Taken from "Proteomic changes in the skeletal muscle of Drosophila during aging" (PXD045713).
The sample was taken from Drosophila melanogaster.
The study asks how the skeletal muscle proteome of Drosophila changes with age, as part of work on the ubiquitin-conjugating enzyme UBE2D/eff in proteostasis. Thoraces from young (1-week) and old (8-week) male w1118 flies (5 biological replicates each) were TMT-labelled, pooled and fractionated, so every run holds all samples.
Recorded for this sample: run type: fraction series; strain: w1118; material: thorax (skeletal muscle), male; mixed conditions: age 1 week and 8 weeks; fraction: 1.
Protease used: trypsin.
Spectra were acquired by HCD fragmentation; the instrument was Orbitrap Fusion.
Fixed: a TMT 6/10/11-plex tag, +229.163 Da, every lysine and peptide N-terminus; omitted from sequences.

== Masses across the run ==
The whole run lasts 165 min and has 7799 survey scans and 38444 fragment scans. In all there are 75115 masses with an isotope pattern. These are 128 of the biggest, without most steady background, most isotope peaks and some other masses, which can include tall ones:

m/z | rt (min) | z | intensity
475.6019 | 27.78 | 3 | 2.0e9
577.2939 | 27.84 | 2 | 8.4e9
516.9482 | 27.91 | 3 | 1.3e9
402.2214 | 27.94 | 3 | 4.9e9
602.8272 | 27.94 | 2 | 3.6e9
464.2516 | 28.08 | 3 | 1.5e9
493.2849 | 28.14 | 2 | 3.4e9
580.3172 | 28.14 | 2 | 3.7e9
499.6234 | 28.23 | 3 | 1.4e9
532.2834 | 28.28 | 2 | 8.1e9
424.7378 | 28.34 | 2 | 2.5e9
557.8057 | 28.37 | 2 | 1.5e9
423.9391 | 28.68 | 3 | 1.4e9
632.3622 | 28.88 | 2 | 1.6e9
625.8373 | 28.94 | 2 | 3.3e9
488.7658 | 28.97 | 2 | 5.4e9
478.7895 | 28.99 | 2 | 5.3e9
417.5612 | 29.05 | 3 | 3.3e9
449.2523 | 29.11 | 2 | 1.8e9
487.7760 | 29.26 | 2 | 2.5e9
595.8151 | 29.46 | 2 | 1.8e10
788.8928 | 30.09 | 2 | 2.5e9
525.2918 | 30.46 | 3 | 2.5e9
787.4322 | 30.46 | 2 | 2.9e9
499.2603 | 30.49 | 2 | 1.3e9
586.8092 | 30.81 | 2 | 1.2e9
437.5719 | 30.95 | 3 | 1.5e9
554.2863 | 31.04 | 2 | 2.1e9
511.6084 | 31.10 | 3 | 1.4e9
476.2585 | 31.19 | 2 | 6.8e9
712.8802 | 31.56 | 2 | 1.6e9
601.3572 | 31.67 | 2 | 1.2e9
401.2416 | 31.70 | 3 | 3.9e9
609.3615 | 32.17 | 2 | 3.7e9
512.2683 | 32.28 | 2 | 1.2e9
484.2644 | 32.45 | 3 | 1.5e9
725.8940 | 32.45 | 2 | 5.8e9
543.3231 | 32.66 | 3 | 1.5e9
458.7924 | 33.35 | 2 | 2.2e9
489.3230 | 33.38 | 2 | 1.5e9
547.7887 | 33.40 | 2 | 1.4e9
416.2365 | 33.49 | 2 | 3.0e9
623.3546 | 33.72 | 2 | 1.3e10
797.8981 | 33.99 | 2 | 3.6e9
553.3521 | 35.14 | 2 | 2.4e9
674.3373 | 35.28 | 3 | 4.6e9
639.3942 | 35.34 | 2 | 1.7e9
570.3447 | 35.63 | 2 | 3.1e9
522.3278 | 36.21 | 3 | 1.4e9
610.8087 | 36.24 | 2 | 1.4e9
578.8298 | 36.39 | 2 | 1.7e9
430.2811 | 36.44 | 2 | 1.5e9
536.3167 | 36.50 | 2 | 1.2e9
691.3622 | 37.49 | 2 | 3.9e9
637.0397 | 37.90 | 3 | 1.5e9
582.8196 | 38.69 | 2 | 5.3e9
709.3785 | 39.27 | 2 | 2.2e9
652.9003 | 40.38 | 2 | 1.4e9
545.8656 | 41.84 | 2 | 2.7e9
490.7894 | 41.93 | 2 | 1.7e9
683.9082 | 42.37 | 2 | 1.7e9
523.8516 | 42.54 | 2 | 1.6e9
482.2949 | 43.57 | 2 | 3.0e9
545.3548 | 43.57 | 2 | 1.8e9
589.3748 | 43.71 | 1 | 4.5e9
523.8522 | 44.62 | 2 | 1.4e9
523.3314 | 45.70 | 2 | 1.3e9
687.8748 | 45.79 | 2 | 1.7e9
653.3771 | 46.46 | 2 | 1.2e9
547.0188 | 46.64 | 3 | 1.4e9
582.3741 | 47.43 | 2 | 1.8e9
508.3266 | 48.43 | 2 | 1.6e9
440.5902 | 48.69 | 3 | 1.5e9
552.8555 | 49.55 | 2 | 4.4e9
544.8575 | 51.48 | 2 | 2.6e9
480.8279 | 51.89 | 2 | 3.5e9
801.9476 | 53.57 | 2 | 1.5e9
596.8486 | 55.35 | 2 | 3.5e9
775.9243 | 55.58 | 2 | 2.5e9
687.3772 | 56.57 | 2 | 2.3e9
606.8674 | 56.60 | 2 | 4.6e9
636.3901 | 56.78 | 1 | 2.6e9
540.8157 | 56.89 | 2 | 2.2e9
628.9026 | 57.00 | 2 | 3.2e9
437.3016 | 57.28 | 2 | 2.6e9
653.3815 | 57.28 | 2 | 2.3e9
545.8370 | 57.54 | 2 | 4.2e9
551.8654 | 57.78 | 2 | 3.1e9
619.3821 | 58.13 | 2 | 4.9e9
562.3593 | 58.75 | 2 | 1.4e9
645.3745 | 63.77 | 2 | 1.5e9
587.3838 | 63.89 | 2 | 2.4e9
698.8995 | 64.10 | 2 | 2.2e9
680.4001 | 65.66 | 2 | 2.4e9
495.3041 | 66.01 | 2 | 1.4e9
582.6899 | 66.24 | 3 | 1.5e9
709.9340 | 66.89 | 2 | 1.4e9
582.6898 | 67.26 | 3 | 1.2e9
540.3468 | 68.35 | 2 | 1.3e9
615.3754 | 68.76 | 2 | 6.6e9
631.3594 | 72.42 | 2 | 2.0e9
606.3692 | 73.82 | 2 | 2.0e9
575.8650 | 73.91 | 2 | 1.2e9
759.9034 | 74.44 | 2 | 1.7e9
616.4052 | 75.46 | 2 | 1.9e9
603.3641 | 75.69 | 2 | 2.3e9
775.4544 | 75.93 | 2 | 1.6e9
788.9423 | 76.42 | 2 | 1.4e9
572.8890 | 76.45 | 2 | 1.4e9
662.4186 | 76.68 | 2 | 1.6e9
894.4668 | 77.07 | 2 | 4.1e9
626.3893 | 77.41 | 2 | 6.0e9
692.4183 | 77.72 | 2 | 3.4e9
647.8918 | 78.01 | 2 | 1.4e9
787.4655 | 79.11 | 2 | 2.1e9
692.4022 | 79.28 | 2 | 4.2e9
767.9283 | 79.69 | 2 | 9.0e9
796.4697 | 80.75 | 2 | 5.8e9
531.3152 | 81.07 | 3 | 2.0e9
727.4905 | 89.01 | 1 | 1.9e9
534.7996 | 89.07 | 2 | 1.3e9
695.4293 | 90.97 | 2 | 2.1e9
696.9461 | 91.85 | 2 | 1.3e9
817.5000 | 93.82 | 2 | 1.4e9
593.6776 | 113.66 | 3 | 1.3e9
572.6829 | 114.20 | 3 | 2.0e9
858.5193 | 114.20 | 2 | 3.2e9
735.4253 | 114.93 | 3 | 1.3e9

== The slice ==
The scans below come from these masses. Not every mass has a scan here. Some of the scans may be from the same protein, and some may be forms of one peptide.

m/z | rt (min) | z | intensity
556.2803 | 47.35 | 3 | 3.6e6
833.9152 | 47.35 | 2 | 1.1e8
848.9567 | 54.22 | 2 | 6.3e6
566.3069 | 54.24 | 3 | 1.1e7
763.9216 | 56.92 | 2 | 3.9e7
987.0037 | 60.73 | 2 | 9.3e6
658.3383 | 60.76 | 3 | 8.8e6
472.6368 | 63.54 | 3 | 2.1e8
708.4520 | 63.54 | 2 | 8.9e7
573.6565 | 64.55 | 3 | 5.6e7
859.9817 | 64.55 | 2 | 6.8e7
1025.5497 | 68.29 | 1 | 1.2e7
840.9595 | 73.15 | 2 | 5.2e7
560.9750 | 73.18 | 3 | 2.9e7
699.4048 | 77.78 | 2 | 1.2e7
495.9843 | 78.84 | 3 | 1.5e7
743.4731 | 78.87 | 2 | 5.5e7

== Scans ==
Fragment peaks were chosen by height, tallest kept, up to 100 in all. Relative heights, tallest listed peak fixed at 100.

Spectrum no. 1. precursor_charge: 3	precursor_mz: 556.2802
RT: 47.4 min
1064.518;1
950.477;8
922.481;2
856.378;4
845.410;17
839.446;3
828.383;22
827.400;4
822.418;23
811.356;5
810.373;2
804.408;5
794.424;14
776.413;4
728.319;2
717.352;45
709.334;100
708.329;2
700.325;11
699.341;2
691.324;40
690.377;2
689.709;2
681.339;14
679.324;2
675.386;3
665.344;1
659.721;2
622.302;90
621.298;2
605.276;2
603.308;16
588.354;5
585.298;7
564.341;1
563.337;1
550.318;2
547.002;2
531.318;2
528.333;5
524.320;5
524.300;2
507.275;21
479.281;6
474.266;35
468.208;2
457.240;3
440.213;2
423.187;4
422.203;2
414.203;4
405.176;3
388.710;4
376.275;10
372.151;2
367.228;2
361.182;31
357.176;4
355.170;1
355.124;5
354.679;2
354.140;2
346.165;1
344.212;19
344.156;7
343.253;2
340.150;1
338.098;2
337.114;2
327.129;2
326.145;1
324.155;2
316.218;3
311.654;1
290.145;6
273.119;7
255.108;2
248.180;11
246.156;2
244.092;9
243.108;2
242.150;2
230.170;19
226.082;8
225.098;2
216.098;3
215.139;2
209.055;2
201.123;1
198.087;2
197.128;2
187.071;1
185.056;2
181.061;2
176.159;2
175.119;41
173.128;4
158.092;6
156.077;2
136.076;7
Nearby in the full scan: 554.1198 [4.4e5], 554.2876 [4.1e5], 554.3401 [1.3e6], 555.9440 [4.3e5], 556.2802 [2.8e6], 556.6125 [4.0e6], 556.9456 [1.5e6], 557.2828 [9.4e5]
Proposed sequence: NYDSLQNEIADR, 0.99
Peak identities: 136.076 = immonium Y, 158.092 = y1-NH3, 173.128 = int(SL-CO), 175.119 = y1, 187.071 = int(AD), 201.123 = int(SL), 216.098 = int(NE-CO), 226.082 = int(NE-H2O), 230.170 = whole tag, 242.150 = int(LQ), 243.108 = int(QN), 244.092 = int(NE), 273.119 = y2-NH3, 290.145 = y2, 316.218 = a1, 344.156 = y3-NH3, 344.212 = b1, 354.140 = int(QNE-H2O), 357.176 = int(NEI), 361.182 = y3, 372.151 = int(QNE), 414.203 = y7-H2O++, 457.240 = y4-NH3, 474.266 = y4, 479.281 = a2, 507.275 = b2, 585.298 = y5-H2O, 603.308 = y5, 605.276 = b3-NH3, 622.302 = b3, 681.339 = a4, 691.324 = b4-H2O, 699.341 = y6-H2O, 700.325 = y6-NH3, 709.334 = b4, 717.352 = y6, 794.424 = a5, 804.408 = b5-H2O, 822.418 = b5, 827.400 = y7-H2O, 828.383 = y7-NH3, 845.410 = y7, 922.481 = a6, 950.477 = b6, 1064.518 = b7

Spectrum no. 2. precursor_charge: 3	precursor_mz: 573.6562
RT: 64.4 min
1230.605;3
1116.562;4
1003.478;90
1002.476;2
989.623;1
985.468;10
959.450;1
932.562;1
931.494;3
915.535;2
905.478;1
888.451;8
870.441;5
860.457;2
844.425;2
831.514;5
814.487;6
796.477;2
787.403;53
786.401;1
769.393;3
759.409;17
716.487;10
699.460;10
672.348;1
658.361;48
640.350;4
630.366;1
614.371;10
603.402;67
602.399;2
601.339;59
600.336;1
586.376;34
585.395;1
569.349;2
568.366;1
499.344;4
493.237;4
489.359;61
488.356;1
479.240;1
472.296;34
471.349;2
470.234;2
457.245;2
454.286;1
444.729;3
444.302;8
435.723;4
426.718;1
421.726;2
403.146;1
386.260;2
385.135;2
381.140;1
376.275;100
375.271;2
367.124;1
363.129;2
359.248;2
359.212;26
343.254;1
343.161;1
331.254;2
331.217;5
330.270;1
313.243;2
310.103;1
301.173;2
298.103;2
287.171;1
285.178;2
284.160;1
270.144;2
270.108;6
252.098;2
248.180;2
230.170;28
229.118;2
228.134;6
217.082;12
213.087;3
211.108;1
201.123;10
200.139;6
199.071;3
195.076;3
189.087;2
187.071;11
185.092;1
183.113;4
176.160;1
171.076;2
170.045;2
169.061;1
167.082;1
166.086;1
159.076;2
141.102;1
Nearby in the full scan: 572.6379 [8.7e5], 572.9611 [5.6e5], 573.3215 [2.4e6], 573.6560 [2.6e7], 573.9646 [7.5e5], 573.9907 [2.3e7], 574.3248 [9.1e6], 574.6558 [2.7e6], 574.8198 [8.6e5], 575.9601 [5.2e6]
Proposed sequence: EIEGETDLNLK, 0.99
Peak identities: 159.076 = int(EG-CO), 169.061 = int(EG-H2O), 187.071 = int(EG), 189.087 = int(TD-CO), 199.071 = int(TD-H2O), 200.139 = int(LN-CO), 201.123 = int(DL-CO), 217.082 = int(TD), 228.134 = int(LN), 229.118 = int(DL), 230.170 = whole tag, 331.217 = a1, 343.161 = int(DLN), 359.212 = b1, 359.248 = y1-NH3, 376.275 = y1, 403.146 = int(GETD), 444.302 = a2, 454.286 = b2-H2O, 471.349 = y2-H2O, 472.296 = b2, 489.359 = y2, 585.395 = y3-H2O, 586.376 = y3-NH3, 601.339 = b3, 603.402 = y3, 630.366 = a4, 640.350 = b4-H2O, 658.361 = b4, 699.460 = y4-NH3, 716.487 = y4, 759.409 = a5, 769.393 = b5-H2O, 787.403 = b5, 814.487 = y5-NH3, 831.514 = y5, 860.457 = a6, 870.441 = b6-H2O, 888.451 = b6, 915.535 = y6-NH3, 932.562 = y6, 985.468 = b7-H2O, 1003.478 = b7, 1116.562 = b8, 1230.605 = b9

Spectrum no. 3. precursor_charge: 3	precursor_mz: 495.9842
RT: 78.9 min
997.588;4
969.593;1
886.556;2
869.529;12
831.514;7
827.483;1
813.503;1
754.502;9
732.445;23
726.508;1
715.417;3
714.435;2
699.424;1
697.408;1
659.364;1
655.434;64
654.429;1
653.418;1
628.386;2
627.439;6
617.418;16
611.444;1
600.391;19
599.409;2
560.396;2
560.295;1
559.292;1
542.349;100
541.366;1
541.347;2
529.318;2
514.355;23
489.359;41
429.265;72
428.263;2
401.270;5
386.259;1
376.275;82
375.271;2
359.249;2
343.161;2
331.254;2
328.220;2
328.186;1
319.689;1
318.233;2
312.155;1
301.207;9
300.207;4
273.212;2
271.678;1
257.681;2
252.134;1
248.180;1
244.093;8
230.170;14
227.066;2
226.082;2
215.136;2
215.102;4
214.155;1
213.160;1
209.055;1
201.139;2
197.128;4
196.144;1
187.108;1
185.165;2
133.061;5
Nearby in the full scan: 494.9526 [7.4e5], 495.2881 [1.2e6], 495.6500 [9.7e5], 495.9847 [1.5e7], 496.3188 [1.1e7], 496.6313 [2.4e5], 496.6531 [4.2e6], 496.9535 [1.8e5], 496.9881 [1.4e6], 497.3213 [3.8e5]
Proposed sequence: AQILVDQIK, 0.99
Peak identities: 185.165 = int(LV-CO), 187.108 = int(VD-CO), 213.160 = int(LV), 215.102 = int(VD), 230.170 = whole tag, 244.093 = int(DQ), 273.212 = a1, 301.207 = b1, 328.186 = int(LVD), 343.161 = int(VDQ), 359.249 = y1-NH3, 376.275 = y1, 401.270 = a2, 429.265 = b2, 489.359 = y2, 514.355 = a3, 542.349 = b3, 599.409 = y3-H2O, 600.391 = y3-NH3, 617.418 = y3, 627.439 = a4, 655.434 = b4, 714.435 = y4-H2O, 715.417 = y4-NH3, 726.508 = a5, 732.445 = y4, 754.502 = b5, 813.503 = y5-H2O, 831.514 = y5, 869.529 = b6, 969.593 = a7, 997.588 = b7

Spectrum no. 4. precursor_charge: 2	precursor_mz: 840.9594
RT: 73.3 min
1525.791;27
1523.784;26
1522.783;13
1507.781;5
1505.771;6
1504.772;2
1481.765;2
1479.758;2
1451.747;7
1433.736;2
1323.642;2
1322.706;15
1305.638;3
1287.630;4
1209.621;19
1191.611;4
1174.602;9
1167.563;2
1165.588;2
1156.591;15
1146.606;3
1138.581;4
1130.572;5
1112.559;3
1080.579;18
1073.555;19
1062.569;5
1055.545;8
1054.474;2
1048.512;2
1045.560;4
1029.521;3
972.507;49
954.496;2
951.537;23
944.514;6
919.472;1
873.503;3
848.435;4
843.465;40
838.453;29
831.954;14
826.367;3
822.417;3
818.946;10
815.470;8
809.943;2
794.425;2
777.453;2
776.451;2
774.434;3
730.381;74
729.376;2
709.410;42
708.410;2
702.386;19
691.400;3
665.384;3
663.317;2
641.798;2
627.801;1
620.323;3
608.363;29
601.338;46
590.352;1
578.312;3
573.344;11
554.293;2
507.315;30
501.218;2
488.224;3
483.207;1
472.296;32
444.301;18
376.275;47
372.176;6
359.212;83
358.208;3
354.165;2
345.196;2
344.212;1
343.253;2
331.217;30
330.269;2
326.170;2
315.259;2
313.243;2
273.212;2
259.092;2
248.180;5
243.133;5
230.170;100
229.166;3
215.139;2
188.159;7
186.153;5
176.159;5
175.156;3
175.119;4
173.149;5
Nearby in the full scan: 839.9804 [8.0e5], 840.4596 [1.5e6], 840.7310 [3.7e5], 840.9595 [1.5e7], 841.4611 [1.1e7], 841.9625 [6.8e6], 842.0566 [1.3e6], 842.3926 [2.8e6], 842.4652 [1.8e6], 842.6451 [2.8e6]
Proposed sequence: EIEELETTMK, 0.99
Peak identities: 215.139 = int(IE-CO), 230.170 = whole tag, 243.133 = int(IE), 259.092 = int(EE), 331.217 = a1, 354.165 = int(IEE-H2O), 359.212 = b1, 372.176 = int(IEE), 376.275 = y1, 444.301 = a2, 472.296 = b2, 501.218 = int(EELE), 507.315 = y2, 573.344 = a3, 590.352 = y3-H2O, 601.338 = b3, 608.363 = y3, 691.400 = y4-H2O, 702.386 = a4, 709.410 = y4, 730.381 = b4, 815.470 = a5, 831.954 = prec-H2O++, 838.453 = y5, 843.465 = b5, 944.514 = a6, 951.537 = y6, 954.496 = b6-H2O, 972.507 = b6, 1045.560 = a7, 1055.545 = b7-H2O, 1062.569 = y7-H2O, 1073.555 = b7, 1080.579 = y7, 1146.606 = a8, 1156.591 = b8-H2O, 1174.602 = b8, 1191.611 = y8-H2O, 1209.621 = y8, 1287.630 = b9-H2O, 1305.638 = b9, 1322.706 = y9

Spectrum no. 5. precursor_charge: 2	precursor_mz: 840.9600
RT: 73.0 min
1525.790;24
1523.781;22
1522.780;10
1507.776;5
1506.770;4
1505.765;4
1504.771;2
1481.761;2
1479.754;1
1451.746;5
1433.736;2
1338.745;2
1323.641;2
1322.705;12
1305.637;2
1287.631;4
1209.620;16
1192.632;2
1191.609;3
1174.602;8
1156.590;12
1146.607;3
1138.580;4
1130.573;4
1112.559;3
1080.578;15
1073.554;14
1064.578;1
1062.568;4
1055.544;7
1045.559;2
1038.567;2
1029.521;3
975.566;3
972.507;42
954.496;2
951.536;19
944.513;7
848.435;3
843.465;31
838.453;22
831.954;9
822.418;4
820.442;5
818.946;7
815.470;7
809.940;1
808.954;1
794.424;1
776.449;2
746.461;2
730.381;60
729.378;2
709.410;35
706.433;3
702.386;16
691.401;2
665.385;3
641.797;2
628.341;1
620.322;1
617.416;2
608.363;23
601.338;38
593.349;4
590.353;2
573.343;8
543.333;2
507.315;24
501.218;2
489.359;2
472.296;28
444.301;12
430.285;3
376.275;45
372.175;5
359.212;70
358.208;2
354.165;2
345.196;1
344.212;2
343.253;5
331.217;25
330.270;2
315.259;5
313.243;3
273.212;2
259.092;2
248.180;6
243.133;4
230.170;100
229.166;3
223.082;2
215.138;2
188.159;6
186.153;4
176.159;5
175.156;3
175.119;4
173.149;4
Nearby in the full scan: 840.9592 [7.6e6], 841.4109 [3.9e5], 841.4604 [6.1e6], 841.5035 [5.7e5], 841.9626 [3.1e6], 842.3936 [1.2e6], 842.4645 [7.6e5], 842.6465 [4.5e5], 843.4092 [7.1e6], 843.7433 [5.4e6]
The same precursor as scan 4 and at about the same time. Shared peaks include that scan's y2, y3, y4, y5, y6, y7, y8 and y9.
Proposed sequence: EIEELETTMK, 0.99
Peak identities: 215.138 = int(IE-CO), 230.170 = whole tag, 243.133 = int(IE), 259.092 = int(EE), 331.217 = a1, 354.165 = int(IEE-H2O), 359.212 = b1, 372.175 = int(IEE), 376.275 = y1, 444.301 = a2, 472.296 = b2, 501.218 = int(EELE), 507.315 = y2, 573.343 = a3, 590.353 = y3-H2O, 601.338 = b3, 608.363 = y3, 691.401 = y4-H2O, 702.386 = a4, 709.410 = y4, 730.381 = b4, 815.470 = a5, 820.442 = y5-H2O, 831.954 = prec-H2O++, 838.453 = y5, 843.465 = b5, 944.513 = a6, 951.536 = y6, 954.496 = b6-H2O, 972.507 = b6, 1045.559 = a7, 1055.544 = b7-H2O, 1062.568 = y7-H2O, 1073.554 = b7, 1080.578 = y7, 1146.607 = a8, 1156.590 = b8-H2O, 1174.602 = b8, 1191.609 = y8-H2O, 1209.620 = y8, 1287.631 = b9-H2O, 1305.637 = b9, 1322.705 = y9

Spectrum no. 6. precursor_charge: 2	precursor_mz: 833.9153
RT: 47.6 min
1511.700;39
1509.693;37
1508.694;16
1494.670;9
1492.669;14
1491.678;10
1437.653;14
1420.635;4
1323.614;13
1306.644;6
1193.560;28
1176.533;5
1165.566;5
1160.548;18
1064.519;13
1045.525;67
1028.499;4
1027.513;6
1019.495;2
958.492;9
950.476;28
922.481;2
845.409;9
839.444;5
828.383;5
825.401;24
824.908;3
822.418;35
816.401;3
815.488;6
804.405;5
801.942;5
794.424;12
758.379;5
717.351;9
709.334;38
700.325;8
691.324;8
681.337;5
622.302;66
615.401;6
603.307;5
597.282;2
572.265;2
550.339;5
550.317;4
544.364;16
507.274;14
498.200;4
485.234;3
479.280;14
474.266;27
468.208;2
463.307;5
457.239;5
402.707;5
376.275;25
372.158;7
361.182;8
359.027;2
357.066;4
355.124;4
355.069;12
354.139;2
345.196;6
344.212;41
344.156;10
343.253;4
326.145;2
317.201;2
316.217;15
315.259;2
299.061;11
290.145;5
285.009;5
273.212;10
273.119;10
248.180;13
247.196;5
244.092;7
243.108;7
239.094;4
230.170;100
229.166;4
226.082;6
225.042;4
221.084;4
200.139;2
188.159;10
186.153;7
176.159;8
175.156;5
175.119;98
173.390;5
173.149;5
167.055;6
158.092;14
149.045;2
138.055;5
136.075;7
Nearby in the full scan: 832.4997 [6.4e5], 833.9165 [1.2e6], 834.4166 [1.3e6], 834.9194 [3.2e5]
Same neutral mass as scan 1, in a different charge state and at about the same time. Shared peaks include that scan's b7, y1, y2, y3, y4, y5, y6 and y7.
Proposed sequence: NYDSLQNEIADR, 0.99
Peak identities: 136.075 = immonium Y, 158.092 = y1-NH3, 175.119 = y1, 226.082 = int(NE-H2O), 230.170 = whole tag, 243.108 = int(QN), 244.092 = int(NE), 273.119 = y2-NH3, 290.145 = y2, 316.217 = a1, 344.156 = y3-NH3, 344.212 = b1, 361.182 = y3, 457.239 = y4-NH3, 474.266 = y4, 479.280 = a2, 485.234 = int(LQNE), 507.274 = b2, 572.265 = y10-NH3++, 603.307 = y5, 622.302 = b3, 681.337 = a4, 691.324 = b4-H2O, 700.325 = y6-NH3, 709.334 = b4, 717.351 = y6, 794.424 = a5, 804.405 = b5-H2O, 822.418 = b5, 824.908 = prec-H2O++, 825.401 = prec-NH3++, 828.383 = y7-NH3, 845.409 = y7, 922.481 = a6, 950.476 = b6, 958.492 = y8, 1027.513 = y9-H2O, 1028.499 = y9-NH3, 1045.525 = y9, 1064.519 = b7, 1160.548 = y10, 1165.566 = a8, 1176.533 = b8-NH3, 1193.560 = b8, 1306.644 = b9, 1323.614 = y11

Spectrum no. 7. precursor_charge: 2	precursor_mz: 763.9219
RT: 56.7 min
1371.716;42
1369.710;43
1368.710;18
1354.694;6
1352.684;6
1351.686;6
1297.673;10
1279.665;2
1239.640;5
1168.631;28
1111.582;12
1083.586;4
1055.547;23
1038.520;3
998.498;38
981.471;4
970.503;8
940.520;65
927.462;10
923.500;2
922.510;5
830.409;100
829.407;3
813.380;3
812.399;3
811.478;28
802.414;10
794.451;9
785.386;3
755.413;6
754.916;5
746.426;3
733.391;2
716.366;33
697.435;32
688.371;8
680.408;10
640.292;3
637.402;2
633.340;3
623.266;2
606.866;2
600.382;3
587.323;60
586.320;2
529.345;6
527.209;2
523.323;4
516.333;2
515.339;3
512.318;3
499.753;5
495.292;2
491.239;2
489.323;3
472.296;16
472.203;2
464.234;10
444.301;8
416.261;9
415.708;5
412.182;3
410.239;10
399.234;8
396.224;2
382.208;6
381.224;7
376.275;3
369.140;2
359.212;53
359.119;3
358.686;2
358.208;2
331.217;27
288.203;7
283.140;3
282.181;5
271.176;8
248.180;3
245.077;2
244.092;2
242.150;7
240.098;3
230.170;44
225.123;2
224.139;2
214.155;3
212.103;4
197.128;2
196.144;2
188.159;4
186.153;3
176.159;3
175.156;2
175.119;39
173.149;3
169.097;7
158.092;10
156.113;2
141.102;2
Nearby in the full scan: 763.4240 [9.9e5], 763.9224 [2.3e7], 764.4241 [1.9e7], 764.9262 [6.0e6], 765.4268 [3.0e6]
Proposed sequence: EIDENPAIQLR, 0.99
Peak identities: 141.102 = int(PA-CO), 158.092 = y1-NH3, 169.097 = int(PA), 175.119 = y1, 212.103 = int(NP), 214.155 = int(IQ-CO), 230.170 = whole tag, 242.150 = int(IQ), 244.092 = int(EN), 245.077 = int(DE), 271.176 = y2-NH3, 282.181 = int(PAI), 283.140 = int(NPA), 288.203 = y2, 331.217 = a1, 359.119 = int(DEN), 359.212 = b1, 396.224 = int(NPAI), 399.234 = y3-NH3, 410.239 = int(PAIQ), 412.182 = int(ENPA), 416.261 = y3, 444.301 = a2, 472.203 = int(IDEN), 472.296 = b2, 512.318 = y4-NH3, 523.323 = int(PAIQL), 529.345 = y4, 587.323 = b3, 600.382 = y5, 680.408 = y6-NH3, 688.371 = a4, 697.435 = y6, 716.366 = b4, 754.916 = prec-H2O++, 755.413 = prec-NH3++, 794.451 = y7-NH3, 802.414 = a5, 811.478 = y7, 812.399 = b5-H2O, 813.380 = b5-NH3, 830.409 = b5, 922.510 = y8-H2O, 923.500 = y8-NH3, 927.462 = b6, 940.520 = y8, 970.503 = a7, 981.471 = b7-NH3, 998.498 = b7, 1038.520 = y9-NH3, 1055.547 = y9, 1083.586 = a8, 1111.582 = b8, 1168.631 = y10, 1239.640 = b9

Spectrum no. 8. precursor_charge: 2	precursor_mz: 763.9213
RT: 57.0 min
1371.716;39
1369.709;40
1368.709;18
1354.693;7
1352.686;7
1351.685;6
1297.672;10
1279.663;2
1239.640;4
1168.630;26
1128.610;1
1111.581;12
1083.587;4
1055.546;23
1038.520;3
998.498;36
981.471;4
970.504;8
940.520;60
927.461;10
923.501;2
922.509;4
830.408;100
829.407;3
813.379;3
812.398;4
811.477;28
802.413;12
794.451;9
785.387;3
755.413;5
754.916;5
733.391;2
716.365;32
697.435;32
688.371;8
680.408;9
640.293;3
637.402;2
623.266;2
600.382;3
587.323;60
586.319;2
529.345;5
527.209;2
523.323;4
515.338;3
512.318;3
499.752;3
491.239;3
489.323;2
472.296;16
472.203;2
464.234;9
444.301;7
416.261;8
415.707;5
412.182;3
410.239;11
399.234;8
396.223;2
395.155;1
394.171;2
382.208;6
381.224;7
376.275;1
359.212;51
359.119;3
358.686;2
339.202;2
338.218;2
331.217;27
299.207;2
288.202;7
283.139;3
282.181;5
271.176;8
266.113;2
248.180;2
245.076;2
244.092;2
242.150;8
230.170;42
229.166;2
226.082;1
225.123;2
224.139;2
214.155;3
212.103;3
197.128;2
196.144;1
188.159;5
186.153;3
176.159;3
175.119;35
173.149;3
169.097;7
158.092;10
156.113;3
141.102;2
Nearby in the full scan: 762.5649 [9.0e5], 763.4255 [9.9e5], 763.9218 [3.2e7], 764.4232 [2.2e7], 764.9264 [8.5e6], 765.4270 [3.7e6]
Same precursor as scan 7 and at about the same time. The peaks in common include scan 7's y3, y4, y5, y6, y7, y8, y9 and y10.
Proposed sequence: EIDENPAIQLR, 0.99
Peak identities: 141.102 = int(PA-CO), 158.092 = y1-NH3, 169.097 = int(PA), 175.119 = y1, 212.103 = int(NP), 214.155 = int(IQ-CO), 226.082 = int(EN-H2O), 230.170 = whole tag, 242.150 = int(IQ), 244.092 = int(EN), 245.076 = int(DE), 271.176 = y2-NH3, 282.181 = int(PAI), 283.139 = int(NPA), 288.202 = y2, 331.217 = a1, 359.119 = int(DEN), 359.212 = b1, 396.223 = int(NPAI), 399.234 = y3-NH3, 410.239 = int(PAIQ), 412.182 = int(ENPA), 416.261 = y3, 444.301 = a2, 472.203 = int(IDEN), 472.296 = b2, 512.318 = y4-NH3, 523.323 = int(PAIQL), 529.345 = y4, 587.323 = b3, 600.382 = y5, 680.408 = y6-NH3, 688.371 = a4, 697.435 = y6, 716.365 = b4, 754.916 = prec-H2O++, 755.413 = prec-NH3++, 794.451 = y7-NH3, 802.413 = a5, 811.477 = y7, 812.398 = b5-H2O, 813.379 = b5-NH3, 830.408 = b5, 922.509 = y8-H2O, 923.501 = y8-NH3, 927.461 = b6, 940.520 = y8, 970.504 = a7, 981.471 = b7-NH3, 998.498 = b7, 1038.520 = y9-NH3, 1055.546 = y9, 1083.587 = a8, 1111.581 = b8, 1168.630 = y10, 1239.640 = b9

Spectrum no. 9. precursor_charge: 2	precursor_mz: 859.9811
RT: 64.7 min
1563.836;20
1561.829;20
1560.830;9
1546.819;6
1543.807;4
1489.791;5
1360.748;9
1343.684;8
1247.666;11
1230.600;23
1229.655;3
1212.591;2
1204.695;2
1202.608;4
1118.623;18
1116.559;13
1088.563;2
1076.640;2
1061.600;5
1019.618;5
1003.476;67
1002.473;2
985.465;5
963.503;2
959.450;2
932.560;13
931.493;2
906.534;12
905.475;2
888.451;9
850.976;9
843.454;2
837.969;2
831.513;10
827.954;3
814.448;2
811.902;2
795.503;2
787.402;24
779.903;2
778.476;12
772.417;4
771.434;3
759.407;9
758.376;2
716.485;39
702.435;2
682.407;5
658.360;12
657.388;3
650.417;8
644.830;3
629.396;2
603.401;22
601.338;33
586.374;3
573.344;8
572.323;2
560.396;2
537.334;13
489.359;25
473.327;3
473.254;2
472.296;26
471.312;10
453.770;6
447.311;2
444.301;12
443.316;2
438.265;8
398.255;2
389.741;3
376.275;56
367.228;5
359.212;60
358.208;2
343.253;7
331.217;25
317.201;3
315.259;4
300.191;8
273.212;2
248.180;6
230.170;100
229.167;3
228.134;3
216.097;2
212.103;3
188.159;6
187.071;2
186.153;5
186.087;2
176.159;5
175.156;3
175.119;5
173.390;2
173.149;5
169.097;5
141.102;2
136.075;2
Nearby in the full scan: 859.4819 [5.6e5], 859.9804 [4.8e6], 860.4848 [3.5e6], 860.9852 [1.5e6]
The same neutral mass as scan 2, in a different charge state and at about the same time. Recurring here: that scan's b8, b9, y1, y2, y3, y4, y5 and y6.
Proposed sequence: EIEGETDLNLK, 0.99
Peak identities: 187.071 = int(EG), 228.134 = int(LN), 230.170 = whole tag, 331.217 = a1, 359.212 = b1, 376.275 = y1, 444.301 = a2, 472.296 = b2, 489.359 = y2, 573.344 = a3, 586.374 = y3-NH3, 601.338 = b3, 603.401 = y3, 658.360 = b4, 716.485 = y4, 759.407 = a5, 787.402 = b5, 831.513 = y5, 850.976 = prec-H2O++, 888.451 = b6, 932.560 = y6, 985.465 = b7-H2O, 1003.476 = b7, 1061.600 = y7, 1088.563 = a8, 1116.559 = b8, 1118.623 = y8, 1202.608 = a9, 1212.591 = b9-H2O, 1229.655 = y9-H2O, 1230.600 = b9, 1247.666 = y9, 1343.684 = b10, 1360.748 = y10

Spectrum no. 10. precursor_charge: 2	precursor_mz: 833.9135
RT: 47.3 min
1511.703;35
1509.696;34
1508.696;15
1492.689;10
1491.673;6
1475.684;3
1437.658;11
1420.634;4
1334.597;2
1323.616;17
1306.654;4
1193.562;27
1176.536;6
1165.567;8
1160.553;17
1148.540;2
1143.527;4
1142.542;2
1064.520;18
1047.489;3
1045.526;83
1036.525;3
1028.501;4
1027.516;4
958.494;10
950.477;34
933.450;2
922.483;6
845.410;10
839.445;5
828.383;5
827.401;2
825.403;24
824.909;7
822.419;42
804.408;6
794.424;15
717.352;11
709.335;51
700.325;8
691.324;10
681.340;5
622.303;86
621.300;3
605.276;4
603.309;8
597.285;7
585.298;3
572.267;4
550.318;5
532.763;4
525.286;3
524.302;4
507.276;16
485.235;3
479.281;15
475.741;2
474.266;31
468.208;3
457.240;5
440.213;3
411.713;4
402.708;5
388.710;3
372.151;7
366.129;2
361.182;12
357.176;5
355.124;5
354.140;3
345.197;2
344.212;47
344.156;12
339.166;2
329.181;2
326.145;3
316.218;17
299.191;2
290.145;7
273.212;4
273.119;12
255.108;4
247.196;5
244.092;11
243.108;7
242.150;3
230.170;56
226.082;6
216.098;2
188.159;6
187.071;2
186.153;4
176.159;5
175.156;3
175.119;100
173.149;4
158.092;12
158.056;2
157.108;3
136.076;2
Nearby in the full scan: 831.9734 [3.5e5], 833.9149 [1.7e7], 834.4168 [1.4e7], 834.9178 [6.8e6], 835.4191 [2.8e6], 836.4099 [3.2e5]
Same precursor as scan 6 and at about the same time. Shared peaks include that scan's y4, y5, y6, y7, y8, y9, y10 and y11.
Proposed sequence: NYDSLQNEIADR, 0.99
Peak identities: 136.076 = immonium Y, 157.108 = y1-H2O, 158.092 = y1-NH3, 175.119 = y1, 187.071 = int(AD), 216.098 = int(NE-CO), 226.082 = int(NE-H2O), 230.170 = whole tag, 242.150 = int(LQ), 243.108 = int(QN), 244.092 = int(NE), 273.119 = y2-NH3, 290.145 = y2, 316.218 = a1, 329.181 = int(SLQ), 339.166 = int(NEI-H2O), 344.156 = y3-NH3, 344.212 = b1, 354.140 = int(QNE-H2O), 357.176 = int(NEI), 361.182 = y3, 366.129 = int(YDS), 372.151 = int(QNE), 457.240 = y4-NH3, 474.266 = y4, 479.281 = a2, 485.235 = int(LQNE), 507.276 = b2, 572.267 = y10-NH3++, 585.298 = y5-H2O, 603.309 = y5, 605.276 = b3-NH3, 622.303 = b3, 681.340 = a4, 691.324 = b4-H2O, 700.325 = y6-NH3, 709.335 = b4, 717.352 = y6, 794.424 = a5, 804.408 = b5-H2O, 822.419 = b5, 824.909 = prec-H2O++, 825.403 = prec-NH3++, 827.401 = y7-H2O, 828.383 = y7-NH3, 845.410 = y7, 922.483 = a6, 933.450 = b6-NH3, 950.477 = b6, 958.494 = y8, 1027.516 = y9-H2O, 1028.501 = y9-NH3, 1036.525 = a7, 1045.526 = y9, 1047.489 = b7-NH3, 1064.520 = b7, 1142.542 = y10-H2O, 1143.527 = y10-NH3, 1160.553 = y10, 1165.567 = a8, 1176.536 = b8-NH3, 1193.562 = b8, 1306.654 = b9, 1323.616 = y11, 1475.684 = b11-NH3

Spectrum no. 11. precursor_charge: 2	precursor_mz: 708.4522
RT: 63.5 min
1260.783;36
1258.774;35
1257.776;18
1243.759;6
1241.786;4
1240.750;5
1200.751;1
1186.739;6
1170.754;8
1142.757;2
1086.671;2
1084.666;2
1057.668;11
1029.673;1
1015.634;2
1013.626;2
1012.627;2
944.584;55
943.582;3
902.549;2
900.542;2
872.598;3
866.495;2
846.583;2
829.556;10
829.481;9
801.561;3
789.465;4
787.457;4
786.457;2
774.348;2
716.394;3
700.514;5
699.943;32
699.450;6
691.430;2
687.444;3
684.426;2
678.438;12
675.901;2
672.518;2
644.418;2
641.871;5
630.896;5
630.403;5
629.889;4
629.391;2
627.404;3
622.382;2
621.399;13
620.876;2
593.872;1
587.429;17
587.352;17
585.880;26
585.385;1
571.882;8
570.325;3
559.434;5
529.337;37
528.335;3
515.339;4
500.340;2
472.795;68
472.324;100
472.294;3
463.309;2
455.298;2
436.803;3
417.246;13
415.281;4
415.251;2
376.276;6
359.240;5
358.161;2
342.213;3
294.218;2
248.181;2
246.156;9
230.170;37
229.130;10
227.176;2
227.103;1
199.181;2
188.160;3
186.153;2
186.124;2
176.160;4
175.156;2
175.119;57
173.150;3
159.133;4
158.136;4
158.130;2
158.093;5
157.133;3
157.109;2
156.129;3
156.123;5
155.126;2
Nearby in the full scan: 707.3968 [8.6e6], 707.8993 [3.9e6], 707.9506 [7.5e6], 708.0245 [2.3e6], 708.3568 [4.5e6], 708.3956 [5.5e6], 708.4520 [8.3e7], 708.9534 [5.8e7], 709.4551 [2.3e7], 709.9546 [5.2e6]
Proposed sequence: KLEDLIAR, 0.99
Peak identities: 157.109 = y1-H2O, 158.093 = y1-NH3, 175.119 = y1, 199.181 = int(LI-CO), 227.176 = int(LI), 229.130 = y2-NH3, 230.170 = whole tag, 246.156 = y2, 342.213 = y3-NH3, 358.161 = int(LED), 359.240 = y3, 455.298 = y4-NH3, 472.324 = y4, 472.795 = b4++, 529.337 = b5++, 559.434 = a1, 570.325 = y5-NH3, 585.880 = b6++, 587.352 = y5, 587.429 = b1, 621.399 = b7++, 672.518 = a2, 699.450 = prec-H2O++, 699.943 = prec-NH3++, 700.514 = b2, 716.394 = y6, 801.561 = a3, 829.481 = y7, 829.556 = b3, 944.584 = b4, 1029.673 = a5, 1057.668 = b5, 1142.757 = a6, 1170.754 = b6, 1241.786 = b7

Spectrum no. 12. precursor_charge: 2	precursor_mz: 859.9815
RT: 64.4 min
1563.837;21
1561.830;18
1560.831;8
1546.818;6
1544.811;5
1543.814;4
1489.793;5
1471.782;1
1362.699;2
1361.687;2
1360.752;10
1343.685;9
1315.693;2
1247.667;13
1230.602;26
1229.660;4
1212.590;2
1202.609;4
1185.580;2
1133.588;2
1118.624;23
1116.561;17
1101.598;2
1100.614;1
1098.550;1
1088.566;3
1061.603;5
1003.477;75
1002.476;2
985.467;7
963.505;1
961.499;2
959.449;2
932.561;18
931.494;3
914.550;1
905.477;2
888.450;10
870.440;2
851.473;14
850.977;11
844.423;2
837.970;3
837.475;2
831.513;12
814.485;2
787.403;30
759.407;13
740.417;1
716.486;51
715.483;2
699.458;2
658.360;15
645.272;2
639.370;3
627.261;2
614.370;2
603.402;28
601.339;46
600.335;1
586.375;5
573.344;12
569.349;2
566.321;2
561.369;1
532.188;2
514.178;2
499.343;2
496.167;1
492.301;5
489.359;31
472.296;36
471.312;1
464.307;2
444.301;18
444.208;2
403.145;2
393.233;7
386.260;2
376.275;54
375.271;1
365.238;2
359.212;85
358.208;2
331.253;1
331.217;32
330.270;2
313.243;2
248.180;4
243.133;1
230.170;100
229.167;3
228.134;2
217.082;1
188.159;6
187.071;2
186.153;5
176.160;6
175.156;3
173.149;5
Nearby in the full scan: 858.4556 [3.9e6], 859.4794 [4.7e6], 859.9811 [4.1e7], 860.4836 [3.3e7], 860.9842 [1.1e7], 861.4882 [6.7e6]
The same precursor as scan 9 and at about the same time. Recurring here: that scan's y3, y4, y5, y6, y7, y8, y9 and y10.
Proposed sequence: EIEGETDLNLK, 0.99
Peak identities: 187.071 = int(EG), 217.082 = int(TD), 228.134 = int(LN), 230.170 = whole tag, 243.133 = int(IE), 331.217 = a1, 359.212 = b1, 376.275 = y1, 403.145 = int(GETD), 444.208 = int(TDLN), 444.301 = a2, 472.296 = b2, 489.359 = y2, 573.344 = a3, 586.375 = y3-NH3, 601.339 = b3, 603.402 = y3, 658.360 = b4, 699.458 = y4-NH3, 716.486 = y4, 759.407 = a5, 787.403 = b5, 814.485 = y5-NH3, 831.513 = y5, 850.977 = prec-H2O++, 851.473 = prec-NH3++, 870.440 = b6-H2O, 888.450 = b6, 914.550 = y6-H2O, 932.561 = y6, 985.467 = b7-H2O, 1003.477 = b7, 1061.603 = y7, 1088.566 = a8, 1098.550 = b8-H2O, 1100.614 = y8-H2O, 1101.598 = y8-NH3, 1116.561 = b8, 1118.624 = y8, 1202.609 = a9, 1212.590 = b9-H2O, 1229.660 = y9-H2O, 1230.602 = b9, 1247.667 = y9, 1315.693 = a10, 1343.685 = b10, 1360.752 = y10

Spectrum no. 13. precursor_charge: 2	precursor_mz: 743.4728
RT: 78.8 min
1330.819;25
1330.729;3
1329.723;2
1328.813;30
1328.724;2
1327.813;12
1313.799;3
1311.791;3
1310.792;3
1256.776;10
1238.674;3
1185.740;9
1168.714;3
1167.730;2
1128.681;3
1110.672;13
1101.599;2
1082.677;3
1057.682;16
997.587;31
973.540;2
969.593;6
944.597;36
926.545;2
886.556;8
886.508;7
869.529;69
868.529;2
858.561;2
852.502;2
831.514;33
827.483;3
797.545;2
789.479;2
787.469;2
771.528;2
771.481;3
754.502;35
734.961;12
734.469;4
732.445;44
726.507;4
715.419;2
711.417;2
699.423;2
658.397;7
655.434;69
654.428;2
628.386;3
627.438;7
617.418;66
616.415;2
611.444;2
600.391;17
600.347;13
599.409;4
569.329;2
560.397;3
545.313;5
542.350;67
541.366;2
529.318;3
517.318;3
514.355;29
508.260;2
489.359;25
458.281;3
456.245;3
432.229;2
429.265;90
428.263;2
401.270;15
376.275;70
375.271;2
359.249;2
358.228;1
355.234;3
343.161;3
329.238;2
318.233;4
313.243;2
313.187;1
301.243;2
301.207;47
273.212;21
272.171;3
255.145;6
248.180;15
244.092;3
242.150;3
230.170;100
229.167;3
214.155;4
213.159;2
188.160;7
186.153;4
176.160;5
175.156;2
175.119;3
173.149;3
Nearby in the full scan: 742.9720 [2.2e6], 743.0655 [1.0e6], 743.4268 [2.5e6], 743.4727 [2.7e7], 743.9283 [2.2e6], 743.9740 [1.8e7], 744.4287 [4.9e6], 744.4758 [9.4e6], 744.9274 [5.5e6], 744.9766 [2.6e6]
The same neutral mass as scan 3, in a different charge state and at about the same time. The peaks in common include that scan's b5, b6, b7, y1, y2, y3, y4 and y5.
Proposed sequence: AQILVDQIK, 0.99
Peak identities: 213.159 = int(LV), 214.155 = int(QI-CO), 230.170 = whole tag, 242.150 = int(QI), 244.092 = int(DQ), 273.212 = a1, 301.207 = b1, 343.161 = int(VDQ), 355.234 = int(QIL), 359.249 = y1-NH3, 376.275 = y1, 401.270 = a2, 429.265 = b2, 456.245 = int(LVDQ), 489.359 = y2, 514.355 = a3, 542.350 = b3, 599.409 = y3-H2O, 600.391 = y3-NH3, 617.418 = y3, 627.438 = a4, 655.434 = b4, 715.419 = y4-NH3, 726.507 = a5, 732.445 = y4, 734.469 = prec-H2O++, 734.961 = prec-NH3++, 754.502 = b5, 831.514 = y5, 852.502 = b6-NH3, 869.529 = b6, 944.597 = y6, 969.593 = a7, 997.587 = b7, 1057.682 = y7, 1082.677 = a8, 1110.672 = b8, 1167.730 = y8-H2O, 1168.714 = y8-NH3, 1185.740 = y8

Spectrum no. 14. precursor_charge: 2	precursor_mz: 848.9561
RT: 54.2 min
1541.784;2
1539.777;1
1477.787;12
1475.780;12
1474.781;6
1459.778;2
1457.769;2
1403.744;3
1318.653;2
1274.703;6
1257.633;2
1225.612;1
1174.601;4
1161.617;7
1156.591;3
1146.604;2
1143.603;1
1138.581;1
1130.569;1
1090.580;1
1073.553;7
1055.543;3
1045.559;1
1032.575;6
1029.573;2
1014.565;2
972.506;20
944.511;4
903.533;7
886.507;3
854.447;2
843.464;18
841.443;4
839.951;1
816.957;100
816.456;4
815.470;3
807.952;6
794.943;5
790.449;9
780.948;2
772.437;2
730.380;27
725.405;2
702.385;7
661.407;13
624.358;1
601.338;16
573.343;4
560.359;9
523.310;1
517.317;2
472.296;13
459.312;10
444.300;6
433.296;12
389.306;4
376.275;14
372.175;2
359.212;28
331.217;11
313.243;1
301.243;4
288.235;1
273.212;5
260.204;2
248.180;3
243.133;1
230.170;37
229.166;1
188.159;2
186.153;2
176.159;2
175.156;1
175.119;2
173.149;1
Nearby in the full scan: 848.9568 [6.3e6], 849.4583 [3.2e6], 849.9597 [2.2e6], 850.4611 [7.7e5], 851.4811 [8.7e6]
Against scan 5, this peptide measures about 15.99 Da heavier. Recurring here: scan 5's b2, b3, b4, b5, b6, b7, b8 and y1. Shifted by that mass: scan 5's y2 to 523.310, y3 to 624.358, y4 to 725.405, y5 to 854.447, y8 to 1225.612.
Proposed sequence: EIEELETTM(+15.99)K, 0.99
Peak identities: 230.170 = whole tag, 331.217 = a1, 359.212 = b1, 372.175 = int(IEE), 376.275 = y1, 444.300 = a2, 459.312 = y2-CH4SO, 472.296 = b2, 523.310 = y2, 560.359 = y3-CH4SO, 573.343 = a3, 601.338 = b3, 624.358 = y3, 661.407 = y4-CH4SO, 702.385 = a4, 725.405 = y4, 730.380 = b4, 790.449 = y5-CH4SO, 815.470 = a5, 816.957 = prec-CH4SO++, 839.951 = prec-H2O++, 843.464 = b5, 854.447 = y5, 903.533 = y6-CH4SO, 944.511 = a6, 972.506 = b6, 1032.575 = y7-CH4SO, 1045.559 = a7, 1055.543 = b7-H2O, 1073.553 = b7, 1146.604 = a8, 1156.591 = b8-H2O, 1161.617 = y8-CH4SO, 1174.601 = b8, 1225.612 = y8, 1257.633 = b9-CH4SO, 1274.703 = y9-CH4SO

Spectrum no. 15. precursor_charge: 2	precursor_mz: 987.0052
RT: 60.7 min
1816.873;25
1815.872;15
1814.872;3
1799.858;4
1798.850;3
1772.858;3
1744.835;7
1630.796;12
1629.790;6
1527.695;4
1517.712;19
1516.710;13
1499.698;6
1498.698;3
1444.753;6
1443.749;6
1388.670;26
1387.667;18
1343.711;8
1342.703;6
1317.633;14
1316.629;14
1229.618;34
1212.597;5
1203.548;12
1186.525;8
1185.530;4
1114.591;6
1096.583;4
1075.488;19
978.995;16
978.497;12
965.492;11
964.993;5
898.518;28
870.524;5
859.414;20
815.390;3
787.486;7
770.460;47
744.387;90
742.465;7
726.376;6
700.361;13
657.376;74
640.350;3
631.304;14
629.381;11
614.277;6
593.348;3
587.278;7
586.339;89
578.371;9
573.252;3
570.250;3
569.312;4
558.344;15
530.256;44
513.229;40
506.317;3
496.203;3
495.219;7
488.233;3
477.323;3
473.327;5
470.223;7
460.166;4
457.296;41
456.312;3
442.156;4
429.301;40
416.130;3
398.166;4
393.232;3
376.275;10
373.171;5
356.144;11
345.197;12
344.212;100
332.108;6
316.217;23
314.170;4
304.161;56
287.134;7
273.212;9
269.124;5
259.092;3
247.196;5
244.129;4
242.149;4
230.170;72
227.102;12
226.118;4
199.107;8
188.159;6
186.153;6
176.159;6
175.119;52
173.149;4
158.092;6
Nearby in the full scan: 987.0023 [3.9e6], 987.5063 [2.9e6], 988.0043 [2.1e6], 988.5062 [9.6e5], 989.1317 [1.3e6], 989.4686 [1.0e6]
Proposed sequence: NIEALQSEDLTPEER, 0.99
Peak identities: 158.092 = y1-NH3, 175.119 = y1, 199.107 = int(TP), 227.102 = int(PE), 230.170 = whole tag, 242.149 = int(LQ), 259.092 = int(EE), 287.134 = y2-NH3, 304.161 = y2, 314.170 = int(IEA), 316.217 = a1, 332.108 = int(SED), 344.212 = b1, 356.144 = int(PEE), 429.301 = a2, 457.296 = b2, 460.166 = int(QSED), 513.229 = y4-NH3, 530.256 = y4, 558.344 = a3, 569.312 = b3-NH3, 586.339 = b3, 614.277 = y5-NH3, 629.381 = a4, 631.304 = y5, 640.350 = b4-NH3, 657.376 = b4, 726.376 = y6-H2O, 742.465 = a5, 744.387 = y6, 770.460 = b5, 859.414 = y7, 870.524 = a6, 898.518 = b6, 978.497 = prec-NH3++, 978.995 = prec-NH3++ isotope, 1075.488 = y9, 1096.583 = b8-H2O, 1114.591 = b8, 1185.530 = y10-H2O, 1186.525 = y10-NH3, 1203.548 = y10, 1212.597 = b9-NH3, 1229.618 = b9, 1316.629 = y11, 1317.633 = y11 isotope, 1342.703 = b10, 1343.711 = b10 isotope, 1387.667 = y12, 1388.670 = y12 isotope, 1443.749 = b11, 1444.753 = b11 isotope, 1498.698 = y13-H2O, 1499.698 = y13-H2O isotope, 1516.710 = y13, 1517.712 = y13 isotope, 1629.790 = y14

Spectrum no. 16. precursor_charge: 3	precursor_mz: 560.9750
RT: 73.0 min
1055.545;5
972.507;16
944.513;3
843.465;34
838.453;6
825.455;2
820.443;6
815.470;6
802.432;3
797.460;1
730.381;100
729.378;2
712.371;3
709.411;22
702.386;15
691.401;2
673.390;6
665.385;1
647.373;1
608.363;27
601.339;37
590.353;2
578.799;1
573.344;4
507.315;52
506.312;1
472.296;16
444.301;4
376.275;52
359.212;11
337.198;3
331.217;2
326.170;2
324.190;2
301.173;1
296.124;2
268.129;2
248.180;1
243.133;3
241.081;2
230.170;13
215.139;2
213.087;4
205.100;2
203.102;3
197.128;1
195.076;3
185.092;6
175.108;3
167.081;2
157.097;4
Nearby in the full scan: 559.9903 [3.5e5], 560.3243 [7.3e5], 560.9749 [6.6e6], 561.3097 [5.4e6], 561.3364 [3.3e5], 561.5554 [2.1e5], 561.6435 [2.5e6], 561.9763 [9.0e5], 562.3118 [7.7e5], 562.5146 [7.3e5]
The same neutral mass as scan 4, at another charge and at about the same time. The peaks in common include that scan's b4, b5, b6, y1, y2, y3, y4 and y5.
Proposed sequence: EIEELETTMK, 0.99
Peak identities: 175.108 = int(TT-CO), 185.092 = int(TT-H2O), 203.102 = int(TT), 215.139 = int(IE-CO), 230.170 = whole tag, 243.133 = int(IE), 331.217 = a1, 359.212 = b1, 376.275 = y1, 444.301 = a2, 472.296 = b2, 507.315 = y2, 573.344 = a3, 590.353 = y3-H2O, 601.339 = b3, 608.363 = y3, 691.401 = y4-H2O, 702.386 = a4, 709.411 = y4, 712.371 = b4-H2O, 730.381 = b4, 815.470 = a5, 820.443 = y5-H2O, 825.455 = b5-H2O, 838.453 = y5, 843.465 = b5, 944.513 = a6, 972.507 = b6, 1055.545 = b7-H2O

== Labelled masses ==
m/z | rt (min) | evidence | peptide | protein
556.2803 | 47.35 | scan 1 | NYDSLQNEIADR | Msp300
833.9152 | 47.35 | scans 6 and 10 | NYDSLQNEIADR | Msp300
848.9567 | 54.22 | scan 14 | EIEELETTM(+15.99)K | Msp300
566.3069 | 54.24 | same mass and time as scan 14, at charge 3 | EIEELETTM(+15.99)K | Msp300
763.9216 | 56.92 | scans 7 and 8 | EIDENPAIQLR | Msp300
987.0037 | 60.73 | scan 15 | NIEALQSEDLTPEER | Msp300
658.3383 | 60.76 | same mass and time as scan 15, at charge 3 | NIEALQSEDLTPEER | Msp300
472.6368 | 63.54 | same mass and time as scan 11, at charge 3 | KLEDLIAR | Msp300
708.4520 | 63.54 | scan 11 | KLEDLIAR | Msp300
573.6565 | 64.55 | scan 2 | EIEGETDLNLK | Msp300
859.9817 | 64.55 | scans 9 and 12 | EIEGETDLNLK | Msp300
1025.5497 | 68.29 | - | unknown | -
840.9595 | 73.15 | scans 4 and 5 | EIEELETTMK | Msp300
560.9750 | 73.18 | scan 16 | EIEELETTMK | Msp300
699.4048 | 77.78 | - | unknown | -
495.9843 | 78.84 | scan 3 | AQILVDQIK | Msp300
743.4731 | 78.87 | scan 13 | AQILVDQIK | Msp300

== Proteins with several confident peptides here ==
- Scans 1, 2, 3, 4, 5, 6, 7, 8, 9, 10, 11, 12, 13, 14, 15 and 16: 7 peptides of Muscle-specific protein 300 kDa (Msp300, M9MRD1). These scans cover residues 1792-1799, 2057-2071, 2516-2526, 2654-2665, 3603-3613, 3813-3821 and 3937-3946 of its 12345 residues.